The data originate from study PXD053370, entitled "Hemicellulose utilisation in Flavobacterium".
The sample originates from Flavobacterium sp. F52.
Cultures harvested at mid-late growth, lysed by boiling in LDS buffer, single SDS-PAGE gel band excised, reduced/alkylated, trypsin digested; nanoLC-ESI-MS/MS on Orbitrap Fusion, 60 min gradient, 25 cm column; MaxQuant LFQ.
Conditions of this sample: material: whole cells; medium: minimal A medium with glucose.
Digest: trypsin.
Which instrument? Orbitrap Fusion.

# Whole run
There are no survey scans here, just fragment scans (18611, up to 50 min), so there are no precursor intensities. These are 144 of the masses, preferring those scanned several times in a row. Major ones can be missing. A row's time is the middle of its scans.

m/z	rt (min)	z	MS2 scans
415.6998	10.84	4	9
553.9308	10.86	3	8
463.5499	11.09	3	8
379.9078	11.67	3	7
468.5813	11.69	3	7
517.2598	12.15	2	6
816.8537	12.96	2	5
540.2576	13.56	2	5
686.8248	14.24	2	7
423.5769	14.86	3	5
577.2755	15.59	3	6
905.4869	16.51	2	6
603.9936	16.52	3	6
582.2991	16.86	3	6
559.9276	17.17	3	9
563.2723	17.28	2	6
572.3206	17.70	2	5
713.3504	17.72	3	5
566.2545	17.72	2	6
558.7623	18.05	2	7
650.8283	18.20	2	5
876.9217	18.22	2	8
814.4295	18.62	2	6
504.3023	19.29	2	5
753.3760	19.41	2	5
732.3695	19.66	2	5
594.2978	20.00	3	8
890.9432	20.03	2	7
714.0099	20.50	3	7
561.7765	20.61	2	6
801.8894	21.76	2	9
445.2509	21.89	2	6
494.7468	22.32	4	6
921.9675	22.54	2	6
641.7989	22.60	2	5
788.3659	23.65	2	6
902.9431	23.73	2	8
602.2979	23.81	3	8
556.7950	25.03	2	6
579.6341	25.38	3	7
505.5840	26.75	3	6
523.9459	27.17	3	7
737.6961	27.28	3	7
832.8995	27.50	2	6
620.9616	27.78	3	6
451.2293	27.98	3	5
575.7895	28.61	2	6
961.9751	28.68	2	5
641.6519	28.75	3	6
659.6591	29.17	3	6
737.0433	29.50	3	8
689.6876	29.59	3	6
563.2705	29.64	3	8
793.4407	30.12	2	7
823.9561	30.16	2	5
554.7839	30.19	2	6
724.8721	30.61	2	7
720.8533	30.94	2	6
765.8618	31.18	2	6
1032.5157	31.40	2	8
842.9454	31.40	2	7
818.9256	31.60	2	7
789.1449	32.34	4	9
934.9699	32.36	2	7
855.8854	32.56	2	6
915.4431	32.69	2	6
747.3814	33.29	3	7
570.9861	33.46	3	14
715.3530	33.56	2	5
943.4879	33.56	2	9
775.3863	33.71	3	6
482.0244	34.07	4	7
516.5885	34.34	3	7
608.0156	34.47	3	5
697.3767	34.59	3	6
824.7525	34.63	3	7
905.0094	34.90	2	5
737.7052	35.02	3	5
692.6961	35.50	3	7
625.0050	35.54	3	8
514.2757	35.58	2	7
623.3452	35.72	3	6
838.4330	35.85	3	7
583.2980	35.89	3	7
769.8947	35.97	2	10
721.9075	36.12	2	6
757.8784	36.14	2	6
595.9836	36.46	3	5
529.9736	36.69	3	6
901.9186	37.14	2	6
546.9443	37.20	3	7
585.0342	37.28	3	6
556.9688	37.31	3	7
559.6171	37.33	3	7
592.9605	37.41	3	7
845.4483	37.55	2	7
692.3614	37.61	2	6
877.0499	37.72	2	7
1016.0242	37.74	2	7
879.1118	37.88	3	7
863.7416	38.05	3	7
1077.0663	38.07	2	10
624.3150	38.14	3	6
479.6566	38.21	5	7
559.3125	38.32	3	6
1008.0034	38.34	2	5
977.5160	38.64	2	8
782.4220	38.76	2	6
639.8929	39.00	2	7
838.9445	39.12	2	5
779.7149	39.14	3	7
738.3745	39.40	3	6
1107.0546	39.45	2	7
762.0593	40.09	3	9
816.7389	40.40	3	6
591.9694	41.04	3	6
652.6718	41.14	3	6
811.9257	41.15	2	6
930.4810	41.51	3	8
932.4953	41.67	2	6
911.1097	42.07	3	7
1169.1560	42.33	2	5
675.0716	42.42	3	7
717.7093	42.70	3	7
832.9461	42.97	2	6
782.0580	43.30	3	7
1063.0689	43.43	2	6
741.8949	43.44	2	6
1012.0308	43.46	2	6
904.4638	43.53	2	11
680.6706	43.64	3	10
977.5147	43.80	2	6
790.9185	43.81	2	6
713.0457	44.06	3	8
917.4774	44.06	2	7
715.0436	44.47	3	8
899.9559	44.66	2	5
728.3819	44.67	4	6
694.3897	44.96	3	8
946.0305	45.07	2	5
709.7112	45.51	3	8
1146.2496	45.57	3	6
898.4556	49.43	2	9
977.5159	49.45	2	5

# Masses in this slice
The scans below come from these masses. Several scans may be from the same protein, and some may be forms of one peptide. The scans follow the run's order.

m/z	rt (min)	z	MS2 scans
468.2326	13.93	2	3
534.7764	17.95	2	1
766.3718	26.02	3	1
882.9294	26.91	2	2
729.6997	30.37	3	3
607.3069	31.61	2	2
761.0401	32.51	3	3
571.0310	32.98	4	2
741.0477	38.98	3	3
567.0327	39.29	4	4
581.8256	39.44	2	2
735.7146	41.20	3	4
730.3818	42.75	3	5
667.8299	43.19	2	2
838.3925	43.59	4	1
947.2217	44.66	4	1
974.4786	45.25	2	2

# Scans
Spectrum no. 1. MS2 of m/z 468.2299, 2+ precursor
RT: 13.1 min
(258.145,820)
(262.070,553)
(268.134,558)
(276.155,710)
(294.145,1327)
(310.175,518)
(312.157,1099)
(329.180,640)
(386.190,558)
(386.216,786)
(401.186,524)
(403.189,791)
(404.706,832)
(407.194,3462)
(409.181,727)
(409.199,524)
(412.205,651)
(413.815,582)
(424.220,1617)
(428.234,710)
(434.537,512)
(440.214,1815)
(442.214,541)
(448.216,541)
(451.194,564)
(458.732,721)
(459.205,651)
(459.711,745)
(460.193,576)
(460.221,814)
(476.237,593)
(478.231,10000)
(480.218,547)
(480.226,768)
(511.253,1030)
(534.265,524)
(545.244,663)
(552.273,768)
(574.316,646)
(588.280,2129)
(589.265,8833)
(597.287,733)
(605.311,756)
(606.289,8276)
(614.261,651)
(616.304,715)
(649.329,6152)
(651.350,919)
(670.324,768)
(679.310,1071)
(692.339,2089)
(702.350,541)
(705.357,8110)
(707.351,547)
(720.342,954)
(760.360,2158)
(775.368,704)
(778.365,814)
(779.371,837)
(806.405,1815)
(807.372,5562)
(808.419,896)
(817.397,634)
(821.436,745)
Marked peaks: y2+ +EK at 276.155; y3+ +M at 407.194; y4+ +A at 478.231; y5+ +Q at 606.289; y6+ +V at 705.357; y7+ +T at 806.405; y2-H2O+ at 258.145; y4-H2O+ at 460.221; y5-H2O+ at 588.280; y5-NH3+ at 589.265; b3-H2O+ at 312.157; b4-H2O+ at 440.214; b5-H2O+ at 511.253; precursor-NH3++ at 459.711; internal TVQ at 329.180
What it could be:
#1 ETVQAMEK, 99%

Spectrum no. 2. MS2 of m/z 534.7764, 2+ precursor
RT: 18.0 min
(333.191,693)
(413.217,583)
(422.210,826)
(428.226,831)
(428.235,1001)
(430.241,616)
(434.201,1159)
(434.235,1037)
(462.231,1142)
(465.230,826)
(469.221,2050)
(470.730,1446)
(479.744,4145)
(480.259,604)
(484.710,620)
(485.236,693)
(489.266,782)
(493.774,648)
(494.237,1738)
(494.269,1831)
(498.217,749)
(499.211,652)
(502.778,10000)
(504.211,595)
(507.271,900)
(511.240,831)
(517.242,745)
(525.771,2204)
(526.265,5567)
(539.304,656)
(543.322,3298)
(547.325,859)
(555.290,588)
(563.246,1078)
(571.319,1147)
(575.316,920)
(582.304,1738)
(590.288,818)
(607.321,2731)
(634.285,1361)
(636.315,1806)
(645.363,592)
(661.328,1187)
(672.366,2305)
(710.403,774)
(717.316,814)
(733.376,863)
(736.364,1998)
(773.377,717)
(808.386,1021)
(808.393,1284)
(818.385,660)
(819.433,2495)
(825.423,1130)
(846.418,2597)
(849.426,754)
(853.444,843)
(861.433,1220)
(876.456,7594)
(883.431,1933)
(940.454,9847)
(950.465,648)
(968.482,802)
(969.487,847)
Marked peaks: y4+ at 494.237; y5+ +L at 607.321; y6+ +E at 736.364; y7+ +F at 883.431; y8+ +G at 940.454; y8++ at 470.730; b3+ +KGF at 333.191; b4+ +E at 462.231; b5+ +L at 575.316; y4-CH4SO+ at 430.241; y5-CH4SO+ at 543.322; y5-NH3+ at 590.288; y6-CH4SO+ at 672.366; y7-CH4SO+ at 819.433; y8-CH4SO+ at 876.456; a4+ at 434.235; a5+ at 547.325; precursor-CH4SO++ at 502.778; precursor-H2O++ at 525.771; precursor-NH3++ at 526.265
What it could be:
#1 KGFELAM(+15.99)TR, 99%

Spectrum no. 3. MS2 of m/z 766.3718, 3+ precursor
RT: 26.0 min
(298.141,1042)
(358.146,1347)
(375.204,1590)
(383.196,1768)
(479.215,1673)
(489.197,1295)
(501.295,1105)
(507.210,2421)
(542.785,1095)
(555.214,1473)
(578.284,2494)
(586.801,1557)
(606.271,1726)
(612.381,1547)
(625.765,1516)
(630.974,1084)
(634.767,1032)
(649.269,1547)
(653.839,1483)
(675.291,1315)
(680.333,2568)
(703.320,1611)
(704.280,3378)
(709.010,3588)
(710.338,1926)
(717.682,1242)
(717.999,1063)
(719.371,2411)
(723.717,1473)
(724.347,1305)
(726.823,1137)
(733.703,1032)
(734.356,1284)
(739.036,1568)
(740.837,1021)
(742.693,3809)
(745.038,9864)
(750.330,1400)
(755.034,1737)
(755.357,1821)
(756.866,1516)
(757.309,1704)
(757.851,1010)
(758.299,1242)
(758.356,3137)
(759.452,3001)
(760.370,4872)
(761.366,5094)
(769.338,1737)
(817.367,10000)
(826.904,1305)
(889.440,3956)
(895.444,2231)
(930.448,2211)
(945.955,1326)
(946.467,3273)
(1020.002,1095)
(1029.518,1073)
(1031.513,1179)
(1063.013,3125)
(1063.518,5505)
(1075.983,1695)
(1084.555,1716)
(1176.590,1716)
Marked peaks: y5+ at 612.381; y6+ +F at 759.452; y8++ +EI at 501.295; y11++ +M(+15.99)GT at 653.839; y14++ +AM(+15.99)Q at 826.904; y15++ +H at 895.444; y16++ +T at 945.955; y18++ +SF at 1063.013; y18+++ at 709.010; y19+++ +T at 742.693; b19++ at 1075.983; b13-H2O++ at 704.280; precursor-CH4SO+++ at 745.038; precursor-H2O+++ at 760.370; y18++ iso1 at 1063.518
What it could be:
#1 ATSFTHAM(+15.99)QM(+15.99)GTEIFHSLKK, 90%

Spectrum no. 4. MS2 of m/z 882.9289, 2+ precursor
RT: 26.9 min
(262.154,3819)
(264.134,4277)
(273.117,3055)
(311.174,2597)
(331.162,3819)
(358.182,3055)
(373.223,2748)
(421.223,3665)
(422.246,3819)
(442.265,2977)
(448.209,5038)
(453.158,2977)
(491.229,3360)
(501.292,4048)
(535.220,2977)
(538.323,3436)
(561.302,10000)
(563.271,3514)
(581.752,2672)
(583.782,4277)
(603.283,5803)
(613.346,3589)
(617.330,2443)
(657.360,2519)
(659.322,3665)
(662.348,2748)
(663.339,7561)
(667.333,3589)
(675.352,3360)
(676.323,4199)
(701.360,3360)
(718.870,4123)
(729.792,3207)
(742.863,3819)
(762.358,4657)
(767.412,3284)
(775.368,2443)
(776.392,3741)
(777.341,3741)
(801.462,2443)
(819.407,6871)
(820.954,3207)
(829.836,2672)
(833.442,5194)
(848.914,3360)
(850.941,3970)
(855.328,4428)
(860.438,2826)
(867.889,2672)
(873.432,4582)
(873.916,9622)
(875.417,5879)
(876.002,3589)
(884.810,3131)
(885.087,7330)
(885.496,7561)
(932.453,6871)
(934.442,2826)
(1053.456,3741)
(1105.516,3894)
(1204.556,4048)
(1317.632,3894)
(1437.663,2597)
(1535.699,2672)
Marked peaks: y9+ at 932.453; y13+ at 1204.556; y14+ +I at 1317.632; y14++ at 659.322; b6+ at 561.302; b7+ +T at 662.348; b9+ +GG at 776.392; b8-H2O+ at 701.360; a3+ at 264.134; precursor-H2O++ at 873.916; internal TGGG at 273.117
What it could be:
#1 AGYGVITGGGPGIM(+15.99)EAGNK, 90%

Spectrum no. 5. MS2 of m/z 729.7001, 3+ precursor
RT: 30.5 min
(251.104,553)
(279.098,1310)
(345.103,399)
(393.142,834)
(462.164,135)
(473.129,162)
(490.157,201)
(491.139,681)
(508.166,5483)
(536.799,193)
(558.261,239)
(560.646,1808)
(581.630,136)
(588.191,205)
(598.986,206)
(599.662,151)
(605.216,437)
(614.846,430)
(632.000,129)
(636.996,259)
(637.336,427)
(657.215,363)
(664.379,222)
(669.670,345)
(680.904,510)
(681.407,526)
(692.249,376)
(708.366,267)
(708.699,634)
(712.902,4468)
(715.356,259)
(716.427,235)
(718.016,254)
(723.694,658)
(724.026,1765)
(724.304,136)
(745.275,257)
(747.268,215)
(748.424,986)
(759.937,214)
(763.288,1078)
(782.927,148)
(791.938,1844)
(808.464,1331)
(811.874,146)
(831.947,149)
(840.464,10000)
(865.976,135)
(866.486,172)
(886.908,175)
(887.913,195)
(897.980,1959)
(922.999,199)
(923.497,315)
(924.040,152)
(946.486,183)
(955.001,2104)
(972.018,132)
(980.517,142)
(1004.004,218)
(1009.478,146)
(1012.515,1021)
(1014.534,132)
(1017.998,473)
Marked peaks: y9++ at 536.799; y10++ +R at 614.846; y11++ +V at 664.379; y12++ +P at 712.902; y13++ +A at 748.424; y14++ +S at 791.938; y15++ +P at 840.464; y16++ +D at 897.980; y16+++ at 598.986; y17++ +N at 955.001; y18++ +D at 1012.515; b2+ +YD at 279.098; b3+ +N at 393.142; b4+ +D at 508.166; b5+ +P at 605.216; b6+ +S at 692.249; b7+ +A at 763.288; b10++ +PVR at 558.261; y14-H2O++ at 782.927; y15-NH3++ at 831.947; y17-NH3++ at 946.486; y18-NH3++ at 1004.004; b4-H2O+ at 490.157; b4-NH3+ at 491.139; b5-NH3+ at 588.191; b7-H2O+ at 745.275; b15-H2O++ at 811.874; a2+ at 251.104; precursor-H2O+++ at 723.694; precursor-NH3+++ at 724.026; internal DND at 345.103; internal PVRPEQ(+0.98) at 708.366
What it could be:
#1 YDNDPSAPVRPEQ(+0.98)GLLKMR, 90%

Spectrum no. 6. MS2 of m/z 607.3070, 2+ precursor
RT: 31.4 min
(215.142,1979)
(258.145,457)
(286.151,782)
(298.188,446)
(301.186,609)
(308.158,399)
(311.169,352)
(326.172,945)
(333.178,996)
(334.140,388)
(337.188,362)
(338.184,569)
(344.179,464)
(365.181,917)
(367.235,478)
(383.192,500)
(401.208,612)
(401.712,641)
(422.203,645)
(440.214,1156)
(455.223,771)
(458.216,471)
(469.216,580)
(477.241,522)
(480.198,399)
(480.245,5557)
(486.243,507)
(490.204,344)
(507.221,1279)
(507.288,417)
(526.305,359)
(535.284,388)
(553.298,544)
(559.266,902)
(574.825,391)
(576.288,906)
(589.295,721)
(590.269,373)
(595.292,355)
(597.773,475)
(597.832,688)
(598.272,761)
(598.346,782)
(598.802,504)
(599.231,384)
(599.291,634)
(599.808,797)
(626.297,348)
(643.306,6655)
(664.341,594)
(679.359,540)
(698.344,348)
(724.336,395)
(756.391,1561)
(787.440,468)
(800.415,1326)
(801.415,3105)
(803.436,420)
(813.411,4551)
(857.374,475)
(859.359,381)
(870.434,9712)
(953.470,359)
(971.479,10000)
Marked peaks: y3+ +GEK at 333.178; y4+ +F at 480.245; y5+ +Y at 643.306; y6+ +I at 756.391; y7+ +G at 813.411; y8+ +G at 870.434; y9+ +T at 971.479; y9++ at 486.243; b3+ +ELT at 344.179; b4+ +G at 401.208; b5+ +G at 458.216; y2-H2O+ at 258.145; y9-H2O+ at 953.470; y9-H2O++ at 477.241; b3-H2O+ at 326.172; b4-H2O+ at 383.192; b5-H2O+ at 440.214; b6-H2O+ at 553.298; a2+ at 215.142; precursor-NH3++ at 598.802; internal FGE at 334.140
What it could be:
#1 ELTGGIYFGEK, 99%

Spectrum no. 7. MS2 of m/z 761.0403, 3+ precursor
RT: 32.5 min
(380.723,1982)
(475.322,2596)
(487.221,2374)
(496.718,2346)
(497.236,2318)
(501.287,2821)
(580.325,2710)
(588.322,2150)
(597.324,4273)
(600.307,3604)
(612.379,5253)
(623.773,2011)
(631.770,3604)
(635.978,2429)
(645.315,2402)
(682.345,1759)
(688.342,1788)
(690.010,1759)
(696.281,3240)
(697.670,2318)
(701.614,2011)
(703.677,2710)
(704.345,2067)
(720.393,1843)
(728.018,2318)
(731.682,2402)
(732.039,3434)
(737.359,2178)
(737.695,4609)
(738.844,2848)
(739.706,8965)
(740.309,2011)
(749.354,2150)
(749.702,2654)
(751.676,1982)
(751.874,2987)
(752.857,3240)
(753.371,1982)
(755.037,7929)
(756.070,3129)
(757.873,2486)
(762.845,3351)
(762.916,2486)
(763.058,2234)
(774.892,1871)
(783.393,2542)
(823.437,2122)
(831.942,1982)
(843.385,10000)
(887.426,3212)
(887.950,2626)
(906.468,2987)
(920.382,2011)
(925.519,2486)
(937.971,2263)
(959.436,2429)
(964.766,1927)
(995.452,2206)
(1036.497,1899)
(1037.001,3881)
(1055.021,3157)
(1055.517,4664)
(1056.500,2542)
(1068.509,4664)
Marked peaks: y4+ at 475.322; y5+ +H at 612.379; y8++ +EIF at 501.287; y10++ +GT at 580.325; y13++ +M(+15.99)QM at 783.393; y15++ +HA at 887.426; y16++ +T at 937.971; y18++ +SF at 1055.021; y18+++ at 703.677; y19+++ +T at 737.359; y13-NH3++ at 774.892; b9-H2O++ at 487.221; b12-H2O++ at 631.770; b13-H2O++ at 696.281; b18-NH3++ at 995.452; precursor-CH4SO+++ at 739.706; precursor-H2O+++ at 755.037; y19+++ iso1 at 737.695; y18++ iso1 at 1055.517
What it could be:
#1 ATSFTHAM(+15.99)QMGTEIFHSLKK, 45%
#2 ATSFTHAMQM(+15.99)GTEIFHSLKK, 40%

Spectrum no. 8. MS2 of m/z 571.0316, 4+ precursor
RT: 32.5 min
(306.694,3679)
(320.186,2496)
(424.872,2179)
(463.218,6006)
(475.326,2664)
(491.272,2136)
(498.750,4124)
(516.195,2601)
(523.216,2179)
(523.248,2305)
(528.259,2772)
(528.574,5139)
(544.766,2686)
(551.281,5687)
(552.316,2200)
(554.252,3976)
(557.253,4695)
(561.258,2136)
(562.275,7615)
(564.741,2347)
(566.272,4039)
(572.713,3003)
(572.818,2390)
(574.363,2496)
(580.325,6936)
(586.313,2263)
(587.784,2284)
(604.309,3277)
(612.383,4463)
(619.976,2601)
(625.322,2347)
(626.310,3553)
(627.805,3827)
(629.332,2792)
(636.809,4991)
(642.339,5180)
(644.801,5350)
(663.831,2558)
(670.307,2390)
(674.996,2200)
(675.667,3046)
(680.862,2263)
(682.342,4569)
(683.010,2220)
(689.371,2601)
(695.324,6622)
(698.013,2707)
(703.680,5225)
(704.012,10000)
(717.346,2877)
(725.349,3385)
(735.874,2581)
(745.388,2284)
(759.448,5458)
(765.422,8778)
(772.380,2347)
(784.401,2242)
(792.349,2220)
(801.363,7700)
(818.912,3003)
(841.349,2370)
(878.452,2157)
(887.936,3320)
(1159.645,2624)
Relative to scan 3, the neutral mass is about 16.00 Da lighter. Shared peaks include that scan's y5+ and y6+. Shifted by that mass, divided by the ion's charge: scan 3's y14++ to 818.912, y18+++ to 703.680.
Marked peaks: y4+ at 475.326; y5+ +H at 612.383; y5++ at 306.694; y6+ +F at 759.448; y10+ at 1159.645; y10++ at 580.325; y14++ at 818.912; y18+++ at 703.680; y18+++ iso1 at 704.012
What it could be:
#1 ATSFTHAM(+15.99)QMGTEIFHSLKK, 55%
#2 ATSFTHAMQM(+15.99)GTEIFHSLKK, 35%

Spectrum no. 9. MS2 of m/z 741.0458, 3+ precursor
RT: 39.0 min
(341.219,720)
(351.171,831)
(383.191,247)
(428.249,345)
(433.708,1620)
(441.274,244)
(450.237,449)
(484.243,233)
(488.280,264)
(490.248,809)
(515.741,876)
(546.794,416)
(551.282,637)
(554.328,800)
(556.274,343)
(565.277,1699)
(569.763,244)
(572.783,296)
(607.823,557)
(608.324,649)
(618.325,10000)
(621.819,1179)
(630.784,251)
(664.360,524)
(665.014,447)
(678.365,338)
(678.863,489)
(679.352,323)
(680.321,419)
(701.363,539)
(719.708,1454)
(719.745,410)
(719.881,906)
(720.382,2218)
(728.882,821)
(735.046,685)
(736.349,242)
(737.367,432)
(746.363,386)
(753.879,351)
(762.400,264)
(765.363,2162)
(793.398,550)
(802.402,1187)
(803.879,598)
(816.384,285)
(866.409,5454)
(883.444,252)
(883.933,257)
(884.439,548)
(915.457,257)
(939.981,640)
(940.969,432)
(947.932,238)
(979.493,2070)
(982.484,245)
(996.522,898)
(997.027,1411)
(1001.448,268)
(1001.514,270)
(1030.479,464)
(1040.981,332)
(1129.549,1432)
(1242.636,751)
Marked peaks: y3+ +M(+15.99)GK at 351.171; y4+ +V at 450.237; y6+ +PA at 618.325; y7+ +M(+15.99) at 765.363; y7++ at 383.191; y8+ +T at 866.409; y8++ at 433.708; y9+ +I at 979.493; y9++ at 490.248; y10++ +I at 546.794; b6+ at 701.363; b7+ +D at 816.384; b8+ +V at 915.457; b9+ +D at 1030.479; b9++ at 515.741; b10+ +V at 1129.549; b10++ at 565.277; b11+ +I at 1242.636; b11++ at 621.819; b12++ +I at 678.365; b13++ +T at 728.882; b14++ +M(+15.99) at 802.402; y6-CH4SO+ at 554.328; b10-H2O++ at 556.274; b13-H2O++ at 719.881; b13-NH3++ at 720.382; b14-H2O++ at 793.398; precursor-CH4SO+++ at 719.708; precursor-H2O+++ at 735.046; b12++ iso1 at 678.863
What it could be:
#1 IKDGWTDVDVIITM(+15.99)PAVM(+15.99)GK, 99%

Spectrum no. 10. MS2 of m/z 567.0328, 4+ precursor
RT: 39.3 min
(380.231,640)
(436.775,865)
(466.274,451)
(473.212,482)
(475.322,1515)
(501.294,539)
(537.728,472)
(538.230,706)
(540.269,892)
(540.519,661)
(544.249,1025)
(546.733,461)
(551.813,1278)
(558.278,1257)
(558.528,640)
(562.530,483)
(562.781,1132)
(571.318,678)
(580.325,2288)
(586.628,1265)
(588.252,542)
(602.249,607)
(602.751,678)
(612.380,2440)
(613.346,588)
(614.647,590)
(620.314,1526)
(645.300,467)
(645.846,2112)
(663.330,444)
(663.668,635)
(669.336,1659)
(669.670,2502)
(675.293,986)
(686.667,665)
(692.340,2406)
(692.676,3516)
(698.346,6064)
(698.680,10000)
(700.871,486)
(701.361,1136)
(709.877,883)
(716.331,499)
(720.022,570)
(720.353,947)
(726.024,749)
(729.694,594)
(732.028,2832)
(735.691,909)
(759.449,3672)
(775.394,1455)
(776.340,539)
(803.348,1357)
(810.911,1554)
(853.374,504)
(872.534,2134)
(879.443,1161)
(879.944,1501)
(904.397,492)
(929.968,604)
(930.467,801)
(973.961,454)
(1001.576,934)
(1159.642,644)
Against scan 3, the neutral mass is about 31.99 Da lighter. Recurring here: scan 3's y5+, y6+ and y8++. Moved by the same mass, divided by the ion's charge: that scan's y14++ to 810.911, y15++ to 879.443, y16++ to 929.968, y18+++ to 698.346, y19+++ to 732.028.
Marked peaks: y4+ at 475.322; y5+ +H at 612.380; y6+ +F at 759.449; y6++ at 380.231; y7+ +I at 872.534; y7++ at 436.775; y8+ +E at 1001.576; y8++ at 501.294; y9++ +T at 551.813; y10+ +G at 1159.642; y10++ at 580.325; y11++ +M at 645.846; y12++ +Q at 709.877; y13++ +M at 775.394; y14++ +A at 810.911; y15++ +H at 879.443; y15+++ at 586.628; y16++ +T at 929.968; y16+++ at 620.314; y17+++ +F at 669.336; y18+++ +S at 698.346; y19+++ +T at 732.028; b6+ at 645.300; b7+ +A at 716.331; y10-H2O++ at 571.318; y12-H2O++ at 700.871; y12-NH3++ at 701.361; precursor-H2O++++ at 562.530; precursor-NH3++++ at 562.781; internal HSLK at 466.274; internal SFTH at 473.212; y17+++ iso1 at 669.670; y18+++ iso1 at 698.680; y15++ iso1 at 879.944; y16++ iso1 at 930.467
What it could be:
#1 ATSFTHAMQMGTEIFHSLKK, 99%

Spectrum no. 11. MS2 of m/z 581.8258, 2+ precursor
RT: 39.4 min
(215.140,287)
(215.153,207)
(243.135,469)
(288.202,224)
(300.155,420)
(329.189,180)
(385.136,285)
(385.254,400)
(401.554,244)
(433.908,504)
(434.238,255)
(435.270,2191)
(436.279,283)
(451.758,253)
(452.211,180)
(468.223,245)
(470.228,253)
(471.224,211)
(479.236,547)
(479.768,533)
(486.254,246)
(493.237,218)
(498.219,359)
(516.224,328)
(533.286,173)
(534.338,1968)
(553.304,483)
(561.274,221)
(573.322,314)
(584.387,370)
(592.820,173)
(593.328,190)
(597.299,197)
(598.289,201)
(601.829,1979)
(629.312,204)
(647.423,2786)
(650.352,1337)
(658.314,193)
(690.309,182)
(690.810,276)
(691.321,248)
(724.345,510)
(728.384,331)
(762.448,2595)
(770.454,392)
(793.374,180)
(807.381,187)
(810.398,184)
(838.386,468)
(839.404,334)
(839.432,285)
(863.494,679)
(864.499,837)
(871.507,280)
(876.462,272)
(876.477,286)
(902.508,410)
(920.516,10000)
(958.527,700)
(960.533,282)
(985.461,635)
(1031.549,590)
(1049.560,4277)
Marked peaks: y2+ +LR at 288.202; y3+ +F at 435.270; y4+ +V at 534.338; y5+ +L at 647.423; y6+ +D at 762.448; y7+ +T at 863.494; y8+ +G at 920.516; y9+ +E at 1049.560; b2+ +IE at 243.135; b3+ +G at 300.155; b5+ +TD at 516.224; b6+ +L at 629.312; b7+ +V at 728.384; y8-H2O+ at 902.508; y8-H2O++ at 451.758; y9-H2O+ at 1031.549; b5-H2O+ at 498.219; a2+ at 215.140
What it could be:
#1 IEGTDLVFLR, 99%

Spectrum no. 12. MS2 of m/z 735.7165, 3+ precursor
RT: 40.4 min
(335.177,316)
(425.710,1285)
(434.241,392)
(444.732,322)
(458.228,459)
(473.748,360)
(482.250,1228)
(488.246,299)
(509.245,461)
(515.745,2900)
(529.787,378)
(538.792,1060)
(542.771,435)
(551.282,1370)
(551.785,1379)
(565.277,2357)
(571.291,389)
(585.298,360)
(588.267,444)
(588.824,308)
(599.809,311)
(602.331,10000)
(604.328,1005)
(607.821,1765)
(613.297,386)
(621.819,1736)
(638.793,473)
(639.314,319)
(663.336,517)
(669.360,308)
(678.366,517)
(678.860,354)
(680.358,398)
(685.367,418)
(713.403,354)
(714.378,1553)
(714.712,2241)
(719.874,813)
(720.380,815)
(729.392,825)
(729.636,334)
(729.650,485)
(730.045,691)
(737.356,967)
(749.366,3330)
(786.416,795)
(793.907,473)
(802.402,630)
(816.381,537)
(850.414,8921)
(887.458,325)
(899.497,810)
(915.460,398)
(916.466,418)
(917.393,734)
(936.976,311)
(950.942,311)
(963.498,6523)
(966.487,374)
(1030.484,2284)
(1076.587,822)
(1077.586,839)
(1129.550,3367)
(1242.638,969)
Against scan 9, the neutral mass is about 15.99 Da lighter. Recurring here: that scan's b9+, b9++, b10+, b10++, b11+, b11++, b12++ and b14++. Shifted by that mass: that scan's y3+ to 335.177, y4+ to 434.241, y6+ to 602.331, y7+ to 749.366, y8+ to 850.414.
Marked peaks: y3+ +MGK at 335.177; y4+ +V at 434.241; y6+ +PA at 602.331; y7+ +M(+15.99) at 749.366; y8+ +T at 850.414; y8++ at 425.710; y9+ +I at 963.498; y9++ at 482.250; y10+ +I at 1076.587; y10++ at 538.792; b7+ at 816.381; b8+ +V at 915.460; b8++ at 458.228; b9+ +D at 1030.484; b9++ at 515.745; b10+ +V at 1129.550; b10++ at 565.277; b11+ +I at 1242.638; b11++ at 621.819; b12++ +I at 678.366; b14++ +TM(+15.99) at 802.402; y5-NH3+ at 488.246; y6-NH3+ at 585.298; y7-CH4SO+ at 685.367; y8-CH4SO+ at 786.416; y9-CH4SO+ at 899.497; y10-H2O++ at 529.787; y16-H2O++ at 887.458; b11-NH3++ at 613.297; b12-H2O++ at 669.360; b13-H2O++ at 719.874; b13-NH3++ at 720.380; precursor-CH4SO+++ at 714.378; precursor-NH3+++ at 730.045; precursor-CH4SO+++ iso1 at 714.712; b8+ iso1 at 916.466; y10+ iso1 at 1077.586
What it could be:
#1 IKDGWTDVDVIITM(+15.99)PAVMGK, 99%

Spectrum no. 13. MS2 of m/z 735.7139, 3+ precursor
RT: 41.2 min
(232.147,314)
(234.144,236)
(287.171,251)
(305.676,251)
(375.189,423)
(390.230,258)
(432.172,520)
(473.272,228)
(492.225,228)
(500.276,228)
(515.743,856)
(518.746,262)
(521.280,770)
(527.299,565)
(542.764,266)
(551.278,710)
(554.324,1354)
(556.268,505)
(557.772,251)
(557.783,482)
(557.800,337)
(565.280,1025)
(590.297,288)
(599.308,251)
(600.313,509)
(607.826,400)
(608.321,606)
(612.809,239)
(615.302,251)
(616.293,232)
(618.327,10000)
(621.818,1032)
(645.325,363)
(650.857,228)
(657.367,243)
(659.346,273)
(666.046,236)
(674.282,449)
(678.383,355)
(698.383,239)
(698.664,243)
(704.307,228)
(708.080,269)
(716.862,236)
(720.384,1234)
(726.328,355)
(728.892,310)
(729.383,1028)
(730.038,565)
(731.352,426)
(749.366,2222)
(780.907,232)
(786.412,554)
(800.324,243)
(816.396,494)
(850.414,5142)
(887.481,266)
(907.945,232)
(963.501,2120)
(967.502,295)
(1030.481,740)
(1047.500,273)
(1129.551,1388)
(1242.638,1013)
Same precursor as scan 12. A modification may sit on another residue here, which would move the fragments between the two sites. Shared peaks include scan 12's b9++, b10+, b10++, b11+, b11++, y7+, y8+ and y9+.
Marked peaks: y5+ at 521.280; y6+ +P at 618.327; y7+ +M at 749.366; y7++ at 375.189; y8+ +T at 850.414; y9+ +I at 963.501; b5+ at 600.313; b7+ +TD at 816.396; b9+ +VD at 1030.481; b9++ at 515.743; b10+ +V at 1129.551; b10++ at 565.280; b11+ +I at 1242.638; b11++ at 621.818; b13++ +IT at 728.892; y3-CH4SO+ at 287.171; y8-CH4SO+ at 786.412; b10-H2O++ at 556.268; b11-H2O++ at 612.809; b13-NH3++ at 720.384; precursor-NH3+++ at 730.038
What it could be:
#1 IKDGWTDVDVIITMPAVM(+15.99)GK, 90%

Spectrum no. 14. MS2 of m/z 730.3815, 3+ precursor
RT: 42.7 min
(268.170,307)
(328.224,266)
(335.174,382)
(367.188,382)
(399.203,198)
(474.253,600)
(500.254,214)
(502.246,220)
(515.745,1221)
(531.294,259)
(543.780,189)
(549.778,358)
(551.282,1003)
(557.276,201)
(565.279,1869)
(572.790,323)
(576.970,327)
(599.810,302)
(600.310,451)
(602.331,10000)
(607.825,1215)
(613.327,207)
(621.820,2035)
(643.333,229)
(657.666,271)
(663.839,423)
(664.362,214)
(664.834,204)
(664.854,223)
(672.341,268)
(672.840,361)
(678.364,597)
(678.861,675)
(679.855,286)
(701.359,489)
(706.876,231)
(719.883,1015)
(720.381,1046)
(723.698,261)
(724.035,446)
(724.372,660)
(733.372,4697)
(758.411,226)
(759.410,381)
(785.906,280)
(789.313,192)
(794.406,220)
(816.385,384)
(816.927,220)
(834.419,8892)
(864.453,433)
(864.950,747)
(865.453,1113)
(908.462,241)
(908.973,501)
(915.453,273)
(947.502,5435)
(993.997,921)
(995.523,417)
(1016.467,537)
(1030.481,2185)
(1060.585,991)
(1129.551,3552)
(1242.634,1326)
Against scan 13, the neutral mass is about 16.00 Da lighter. Shared peaks include scan 13's b5+, b7+, b9+, b9++, b10+, b10++, b11+ and b11++. Shifted by that mass, divided by the ion's charge: that scan's y6+ to 602.331, y7+ to 733.372, y7++ to 367.188, y8+ to 834.419, y9+ to 947.502.
Marked peaks: y3+ +MGK at 335.174; y6+ +PAV at 602.331; y7+ +M at 733.372; y7++ at 367.188; y8+ +T at 834.419; y9+ +I at 947.502; y9++ at 474.253; y10+ +I at 1060.585; b5+ at 600.310; b6+ +T at 701.359; b7+ +D at 816.385; b8+ +V at 915.453; b9+ +D at 1030.481; b9++ at 515.745; b10+ +V at 1129.551; b10++ at 565.279; b11+ +I at 1242.634; b11++ at 621.820; b12++ +I at 678.364; b14++ +TM at 794.406; y13-NH3++ at 678.861; b13-H2O++ at 719.883; precursor-H2O+++ at 724.372; internal IIT at 328.224; internal MPAV at 399.203; b13-H2O++ iso1 at 720.381
What it could be:
#1 IKDGWTDVDVIITMPAVMGK, 99%

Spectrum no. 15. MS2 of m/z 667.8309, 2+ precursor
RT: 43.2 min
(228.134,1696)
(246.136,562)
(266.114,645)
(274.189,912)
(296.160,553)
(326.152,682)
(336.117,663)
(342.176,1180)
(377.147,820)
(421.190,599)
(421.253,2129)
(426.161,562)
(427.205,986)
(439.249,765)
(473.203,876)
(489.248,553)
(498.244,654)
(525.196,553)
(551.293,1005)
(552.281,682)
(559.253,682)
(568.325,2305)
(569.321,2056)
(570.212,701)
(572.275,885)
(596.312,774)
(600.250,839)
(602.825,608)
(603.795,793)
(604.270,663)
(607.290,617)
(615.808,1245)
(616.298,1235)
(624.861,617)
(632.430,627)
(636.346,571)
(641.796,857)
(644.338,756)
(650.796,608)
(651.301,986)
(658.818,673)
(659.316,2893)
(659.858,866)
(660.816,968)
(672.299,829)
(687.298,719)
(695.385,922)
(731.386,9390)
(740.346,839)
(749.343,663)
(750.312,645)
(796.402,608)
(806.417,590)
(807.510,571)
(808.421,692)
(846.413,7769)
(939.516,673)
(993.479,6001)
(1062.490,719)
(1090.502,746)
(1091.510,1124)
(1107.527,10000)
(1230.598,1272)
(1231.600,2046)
Marked peaks: y2+ +VR at 274.189; y3+ +F at 421.253; y4+ +F at 568.325; y5+ +Y at 731.386; y6+ +D at 846.413; y7+ +F at 993.479; y8+ +N at 1107.527; b2+ +NL at 228.134; b3+ +N at 342.176; b4+ +F at 489.248; b5+ +D at 604.270; y4-NH3+ at 551.293; y8-NH3+ at 1090.502; b6-NH3+ at 750.312; precursor-H2O++ at 658.818; precursor-NH3++ at 659.316; internal NFD at 377.147
What it could be:
#1 NLNFDYFFVR, 99%

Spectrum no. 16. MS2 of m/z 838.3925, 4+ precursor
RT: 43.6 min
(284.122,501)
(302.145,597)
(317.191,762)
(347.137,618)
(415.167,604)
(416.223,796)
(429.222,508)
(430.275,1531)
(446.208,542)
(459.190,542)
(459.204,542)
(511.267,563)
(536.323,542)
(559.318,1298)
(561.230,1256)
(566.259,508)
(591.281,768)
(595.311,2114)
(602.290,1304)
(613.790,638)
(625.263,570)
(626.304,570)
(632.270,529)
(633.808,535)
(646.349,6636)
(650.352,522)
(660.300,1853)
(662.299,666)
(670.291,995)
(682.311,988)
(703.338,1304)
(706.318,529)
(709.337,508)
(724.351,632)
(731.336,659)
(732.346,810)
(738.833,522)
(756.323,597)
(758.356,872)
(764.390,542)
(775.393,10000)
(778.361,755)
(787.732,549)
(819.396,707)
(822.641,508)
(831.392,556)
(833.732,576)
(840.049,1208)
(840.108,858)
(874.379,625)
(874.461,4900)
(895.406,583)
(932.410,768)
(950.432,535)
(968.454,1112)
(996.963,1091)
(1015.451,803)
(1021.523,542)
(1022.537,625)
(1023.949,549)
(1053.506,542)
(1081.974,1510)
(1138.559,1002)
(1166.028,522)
Marked peaks: y3+ +AAR at 317.191; y4+ +L at 430.275; y5+ +E at 559.318; y6+ +S at 646.349; y7+ +E at 775.393; y8+ +V at 874.461; y9+ +F at 1021.523; y9++ at 511.267; y11++ +PA at 595.311; b5+ at 561.230; b6+ +V at 660.300; b7+ +A at 731.336; b18++ at 950.432; b19++ +F at 1023.949; y7-NH3+ at 758.356; y8-NH3++ at 429.222; b3-H2O+ at 284.122; b4-H2O+ at 415.167; b19-NH3++ at 1015.451; a7+ at 703.338; internal SMQ at 347.137; internal VSMQ at 446.208; internal ESEL at 459.204
What it could be:
#1 DVSMQVASMGADTLSYKDFDPAFVESELAAR, 90%

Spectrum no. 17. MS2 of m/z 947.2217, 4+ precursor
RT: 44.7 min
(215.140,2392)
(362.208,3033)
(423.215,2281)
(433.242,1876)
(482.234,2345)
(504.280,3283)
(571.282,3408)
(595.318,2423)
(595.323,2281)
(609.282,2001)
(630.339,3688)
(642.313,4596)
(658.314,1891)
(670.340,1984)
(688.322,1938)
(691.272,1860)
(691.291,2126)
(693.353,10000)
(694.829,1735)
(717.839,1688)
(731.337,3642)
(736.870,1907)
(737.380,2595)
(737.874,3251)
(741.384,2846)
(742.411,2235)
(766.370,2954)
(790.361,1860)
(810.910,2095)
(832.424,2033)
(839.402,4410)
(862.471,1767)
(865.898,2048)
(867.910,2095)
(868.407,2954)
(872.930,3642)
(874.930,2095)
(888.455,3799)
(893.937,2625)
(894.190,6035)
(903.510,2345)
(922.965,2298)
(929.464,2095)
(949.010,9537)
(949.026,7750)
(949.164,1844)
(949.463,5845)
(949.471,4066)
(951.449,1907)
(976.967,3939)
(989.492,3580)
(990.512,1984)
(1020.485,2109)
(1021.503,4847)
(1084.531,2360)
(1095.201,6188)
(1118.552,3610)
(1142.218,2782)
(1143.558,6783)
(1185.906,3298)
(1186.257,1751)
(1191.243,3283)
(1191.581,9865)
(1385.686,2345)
Marked peaks: y5+ at 571.282; y6+ +A at 642.313; y7+ +V at 741.384; y8+ +F at 888.455; y9+ +T at 989.492; y13+ at 1385.686; y13++ at 693.353; y14++ +S at 736.870; y18++ at 1021.503; y31+++ at 1118.552; y32+++ +A at 1142.218; y33+++ +F at 1191.243; b2+ +TI at 215.140; b3+ +F at 362.208; b4+ +A at 433.242; b5+ +A at 504.280; b8+ +GND at 790.361; b17++ at 872.930; b7-NH3+ at 658.314; y33+++ iso1 at 1191.581
What it could be:
#1 TIFAAGNDDLRPVMSGVFFQFSPEGLTFVATDAHK, 90%

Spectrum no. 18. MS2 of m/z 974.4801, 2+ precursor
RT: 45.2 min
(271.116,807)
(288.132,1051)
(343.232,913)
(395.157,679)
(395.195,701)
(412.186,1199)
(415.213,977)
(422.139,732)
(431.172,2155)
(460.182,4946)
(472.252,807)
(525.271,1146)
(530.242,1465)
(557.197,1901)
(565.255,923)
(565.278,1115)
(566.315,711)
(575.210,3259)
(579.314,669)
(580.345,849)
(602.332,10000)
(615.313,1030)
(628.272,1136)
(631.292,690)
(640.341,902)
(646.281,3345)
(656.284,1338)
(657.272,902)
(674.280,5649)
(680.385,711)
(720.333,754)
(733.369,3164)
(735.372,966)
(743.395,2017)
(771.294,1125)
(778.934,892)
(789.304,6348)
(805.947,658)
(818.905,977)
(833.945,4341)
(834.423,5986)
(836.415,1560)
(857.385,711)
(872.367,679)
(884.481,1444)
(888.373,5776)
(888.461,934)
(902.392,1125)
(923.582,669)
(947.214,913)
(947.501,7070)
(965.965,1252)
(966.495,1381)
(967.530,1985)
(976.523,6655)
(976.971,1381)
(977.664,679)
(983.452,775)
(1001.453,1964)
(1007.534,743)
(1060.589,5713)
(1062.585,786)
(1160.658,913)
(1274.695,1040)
Against scan 14, this peptide measures about 241.18 Da lighter. Shared peaks include that scan's y6+, y7+, y8+, y9+ and y10+. Moved by the same mass: that scan's b6+ to 460.182 (b4+ here), b7+ to 575.210 (b5+ here), b8+ to 674.280 (b6+ here), b9+ to 789.304 (b7+ here), b10+ to 888.373 (b8+ here).
Marked peaks: y6+ at 602.332; y7+ +M at 733.369; y8+ +T at 834.423; y9+ +I at 947.501; y10+ +I at 1060.589; y12+ +DV at 1274.695; y16++ at 888.461; b4+ at 460.182; b5+ +D at 575.210; b6+ +V at 674.280; b7+ +D at 789.304; b8+ +V at 888.373; b9+ +I at 1001.453; b5-H2O+ at 557.197; b7-H2O+ at 771.294; b9-H2O+ at 983.452; a6+ at 646.281; precursor-NH3++ at 965.965; internal WT at 288.132
What it could be:
#1 DGWTDVDVIITMPAVMGK, 99%

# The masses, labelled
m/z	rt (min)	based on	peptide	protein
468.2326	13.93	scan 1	ETVQAMEK	leuB
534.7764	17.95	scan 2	KGFELAM(+15.99)TR	leuB
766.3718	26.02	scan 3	ATSFTHAM(+15.99)QM(+15.99)GTEIFHSLKK	-
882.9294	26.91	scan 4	AGYGVITGGGPGIM(+15.99)EAGNK	Cytokinin riboside 5'-monophosphate phosphoribohydrolase (A0A444VX71)
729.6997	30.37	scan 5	YDNDPSAPVRPEQ(+0.98)GLLKMR	leuB
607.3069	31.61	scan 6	ELTGGIYFGEK	leuB
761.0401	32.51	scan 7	ATSFTHAM(+15.99)QMGTEIFHSLKK (site uncertain)	-
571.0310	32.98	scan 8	ATSFTHAM(+15.99)QMGTEIFHSLKK (site uncertain)	-
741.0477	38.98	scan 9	IKDGWTDVDVIITM(+15.99)PAVM(+15.99)GK	rplA
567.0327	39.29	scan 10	ATSFTHAMQMGTEIFHSLKK	-
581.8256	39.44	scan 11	IEGTDLVFLR	leuB
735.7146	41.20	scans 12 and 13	IKDGWTDVDVIITM(+15.99)PAVMGK	rplA
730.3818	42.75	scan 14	IKDGWTDVDVIITMPAVMGK	rplA
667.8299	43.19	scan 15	NLNFDYFFVR	Cytokinin riboside 5'-monophosphate phosphoribohydrolase (A0A444VX71)
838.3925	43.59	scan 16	DVSMQVASMGADTLSYKDFDPAFVESELAAR	-
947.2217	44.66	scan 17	TIFAAGNDDLRPVMSGVFFQFSPEGLTFVATDAHK	-
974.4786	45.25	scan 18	DGWTDVDVIITMPAVMGK	rplA

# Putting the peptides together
- Scans 1, 2, 5, 6 and 11: 5 peptides of 3-isopropylmalate dehydrogenase (leuB, A0ABY0L8E1, Flavobacterium anhuiense). These scans cover residues 79-97, 126-146, 172-180 and 201-208 of its 351 residues.
- Scans 4 and 15: 2 peptides of Cytokinin riboside 5'-monophosphate phosphoribohydrolase (NU08_2758, A0A444VX71, Flavobacterium anhuiense). These scans cover residues 83-101 and 132-141 of its 242 residues.
- Scans 9, 12, 13, 14 and 18: 2 peptides of Large ribosomal subunit protein uL1 (rplA, A0A1G5K826, Flavobacterium anhuiense). These scans cover residues 104-123 of its 229 residues.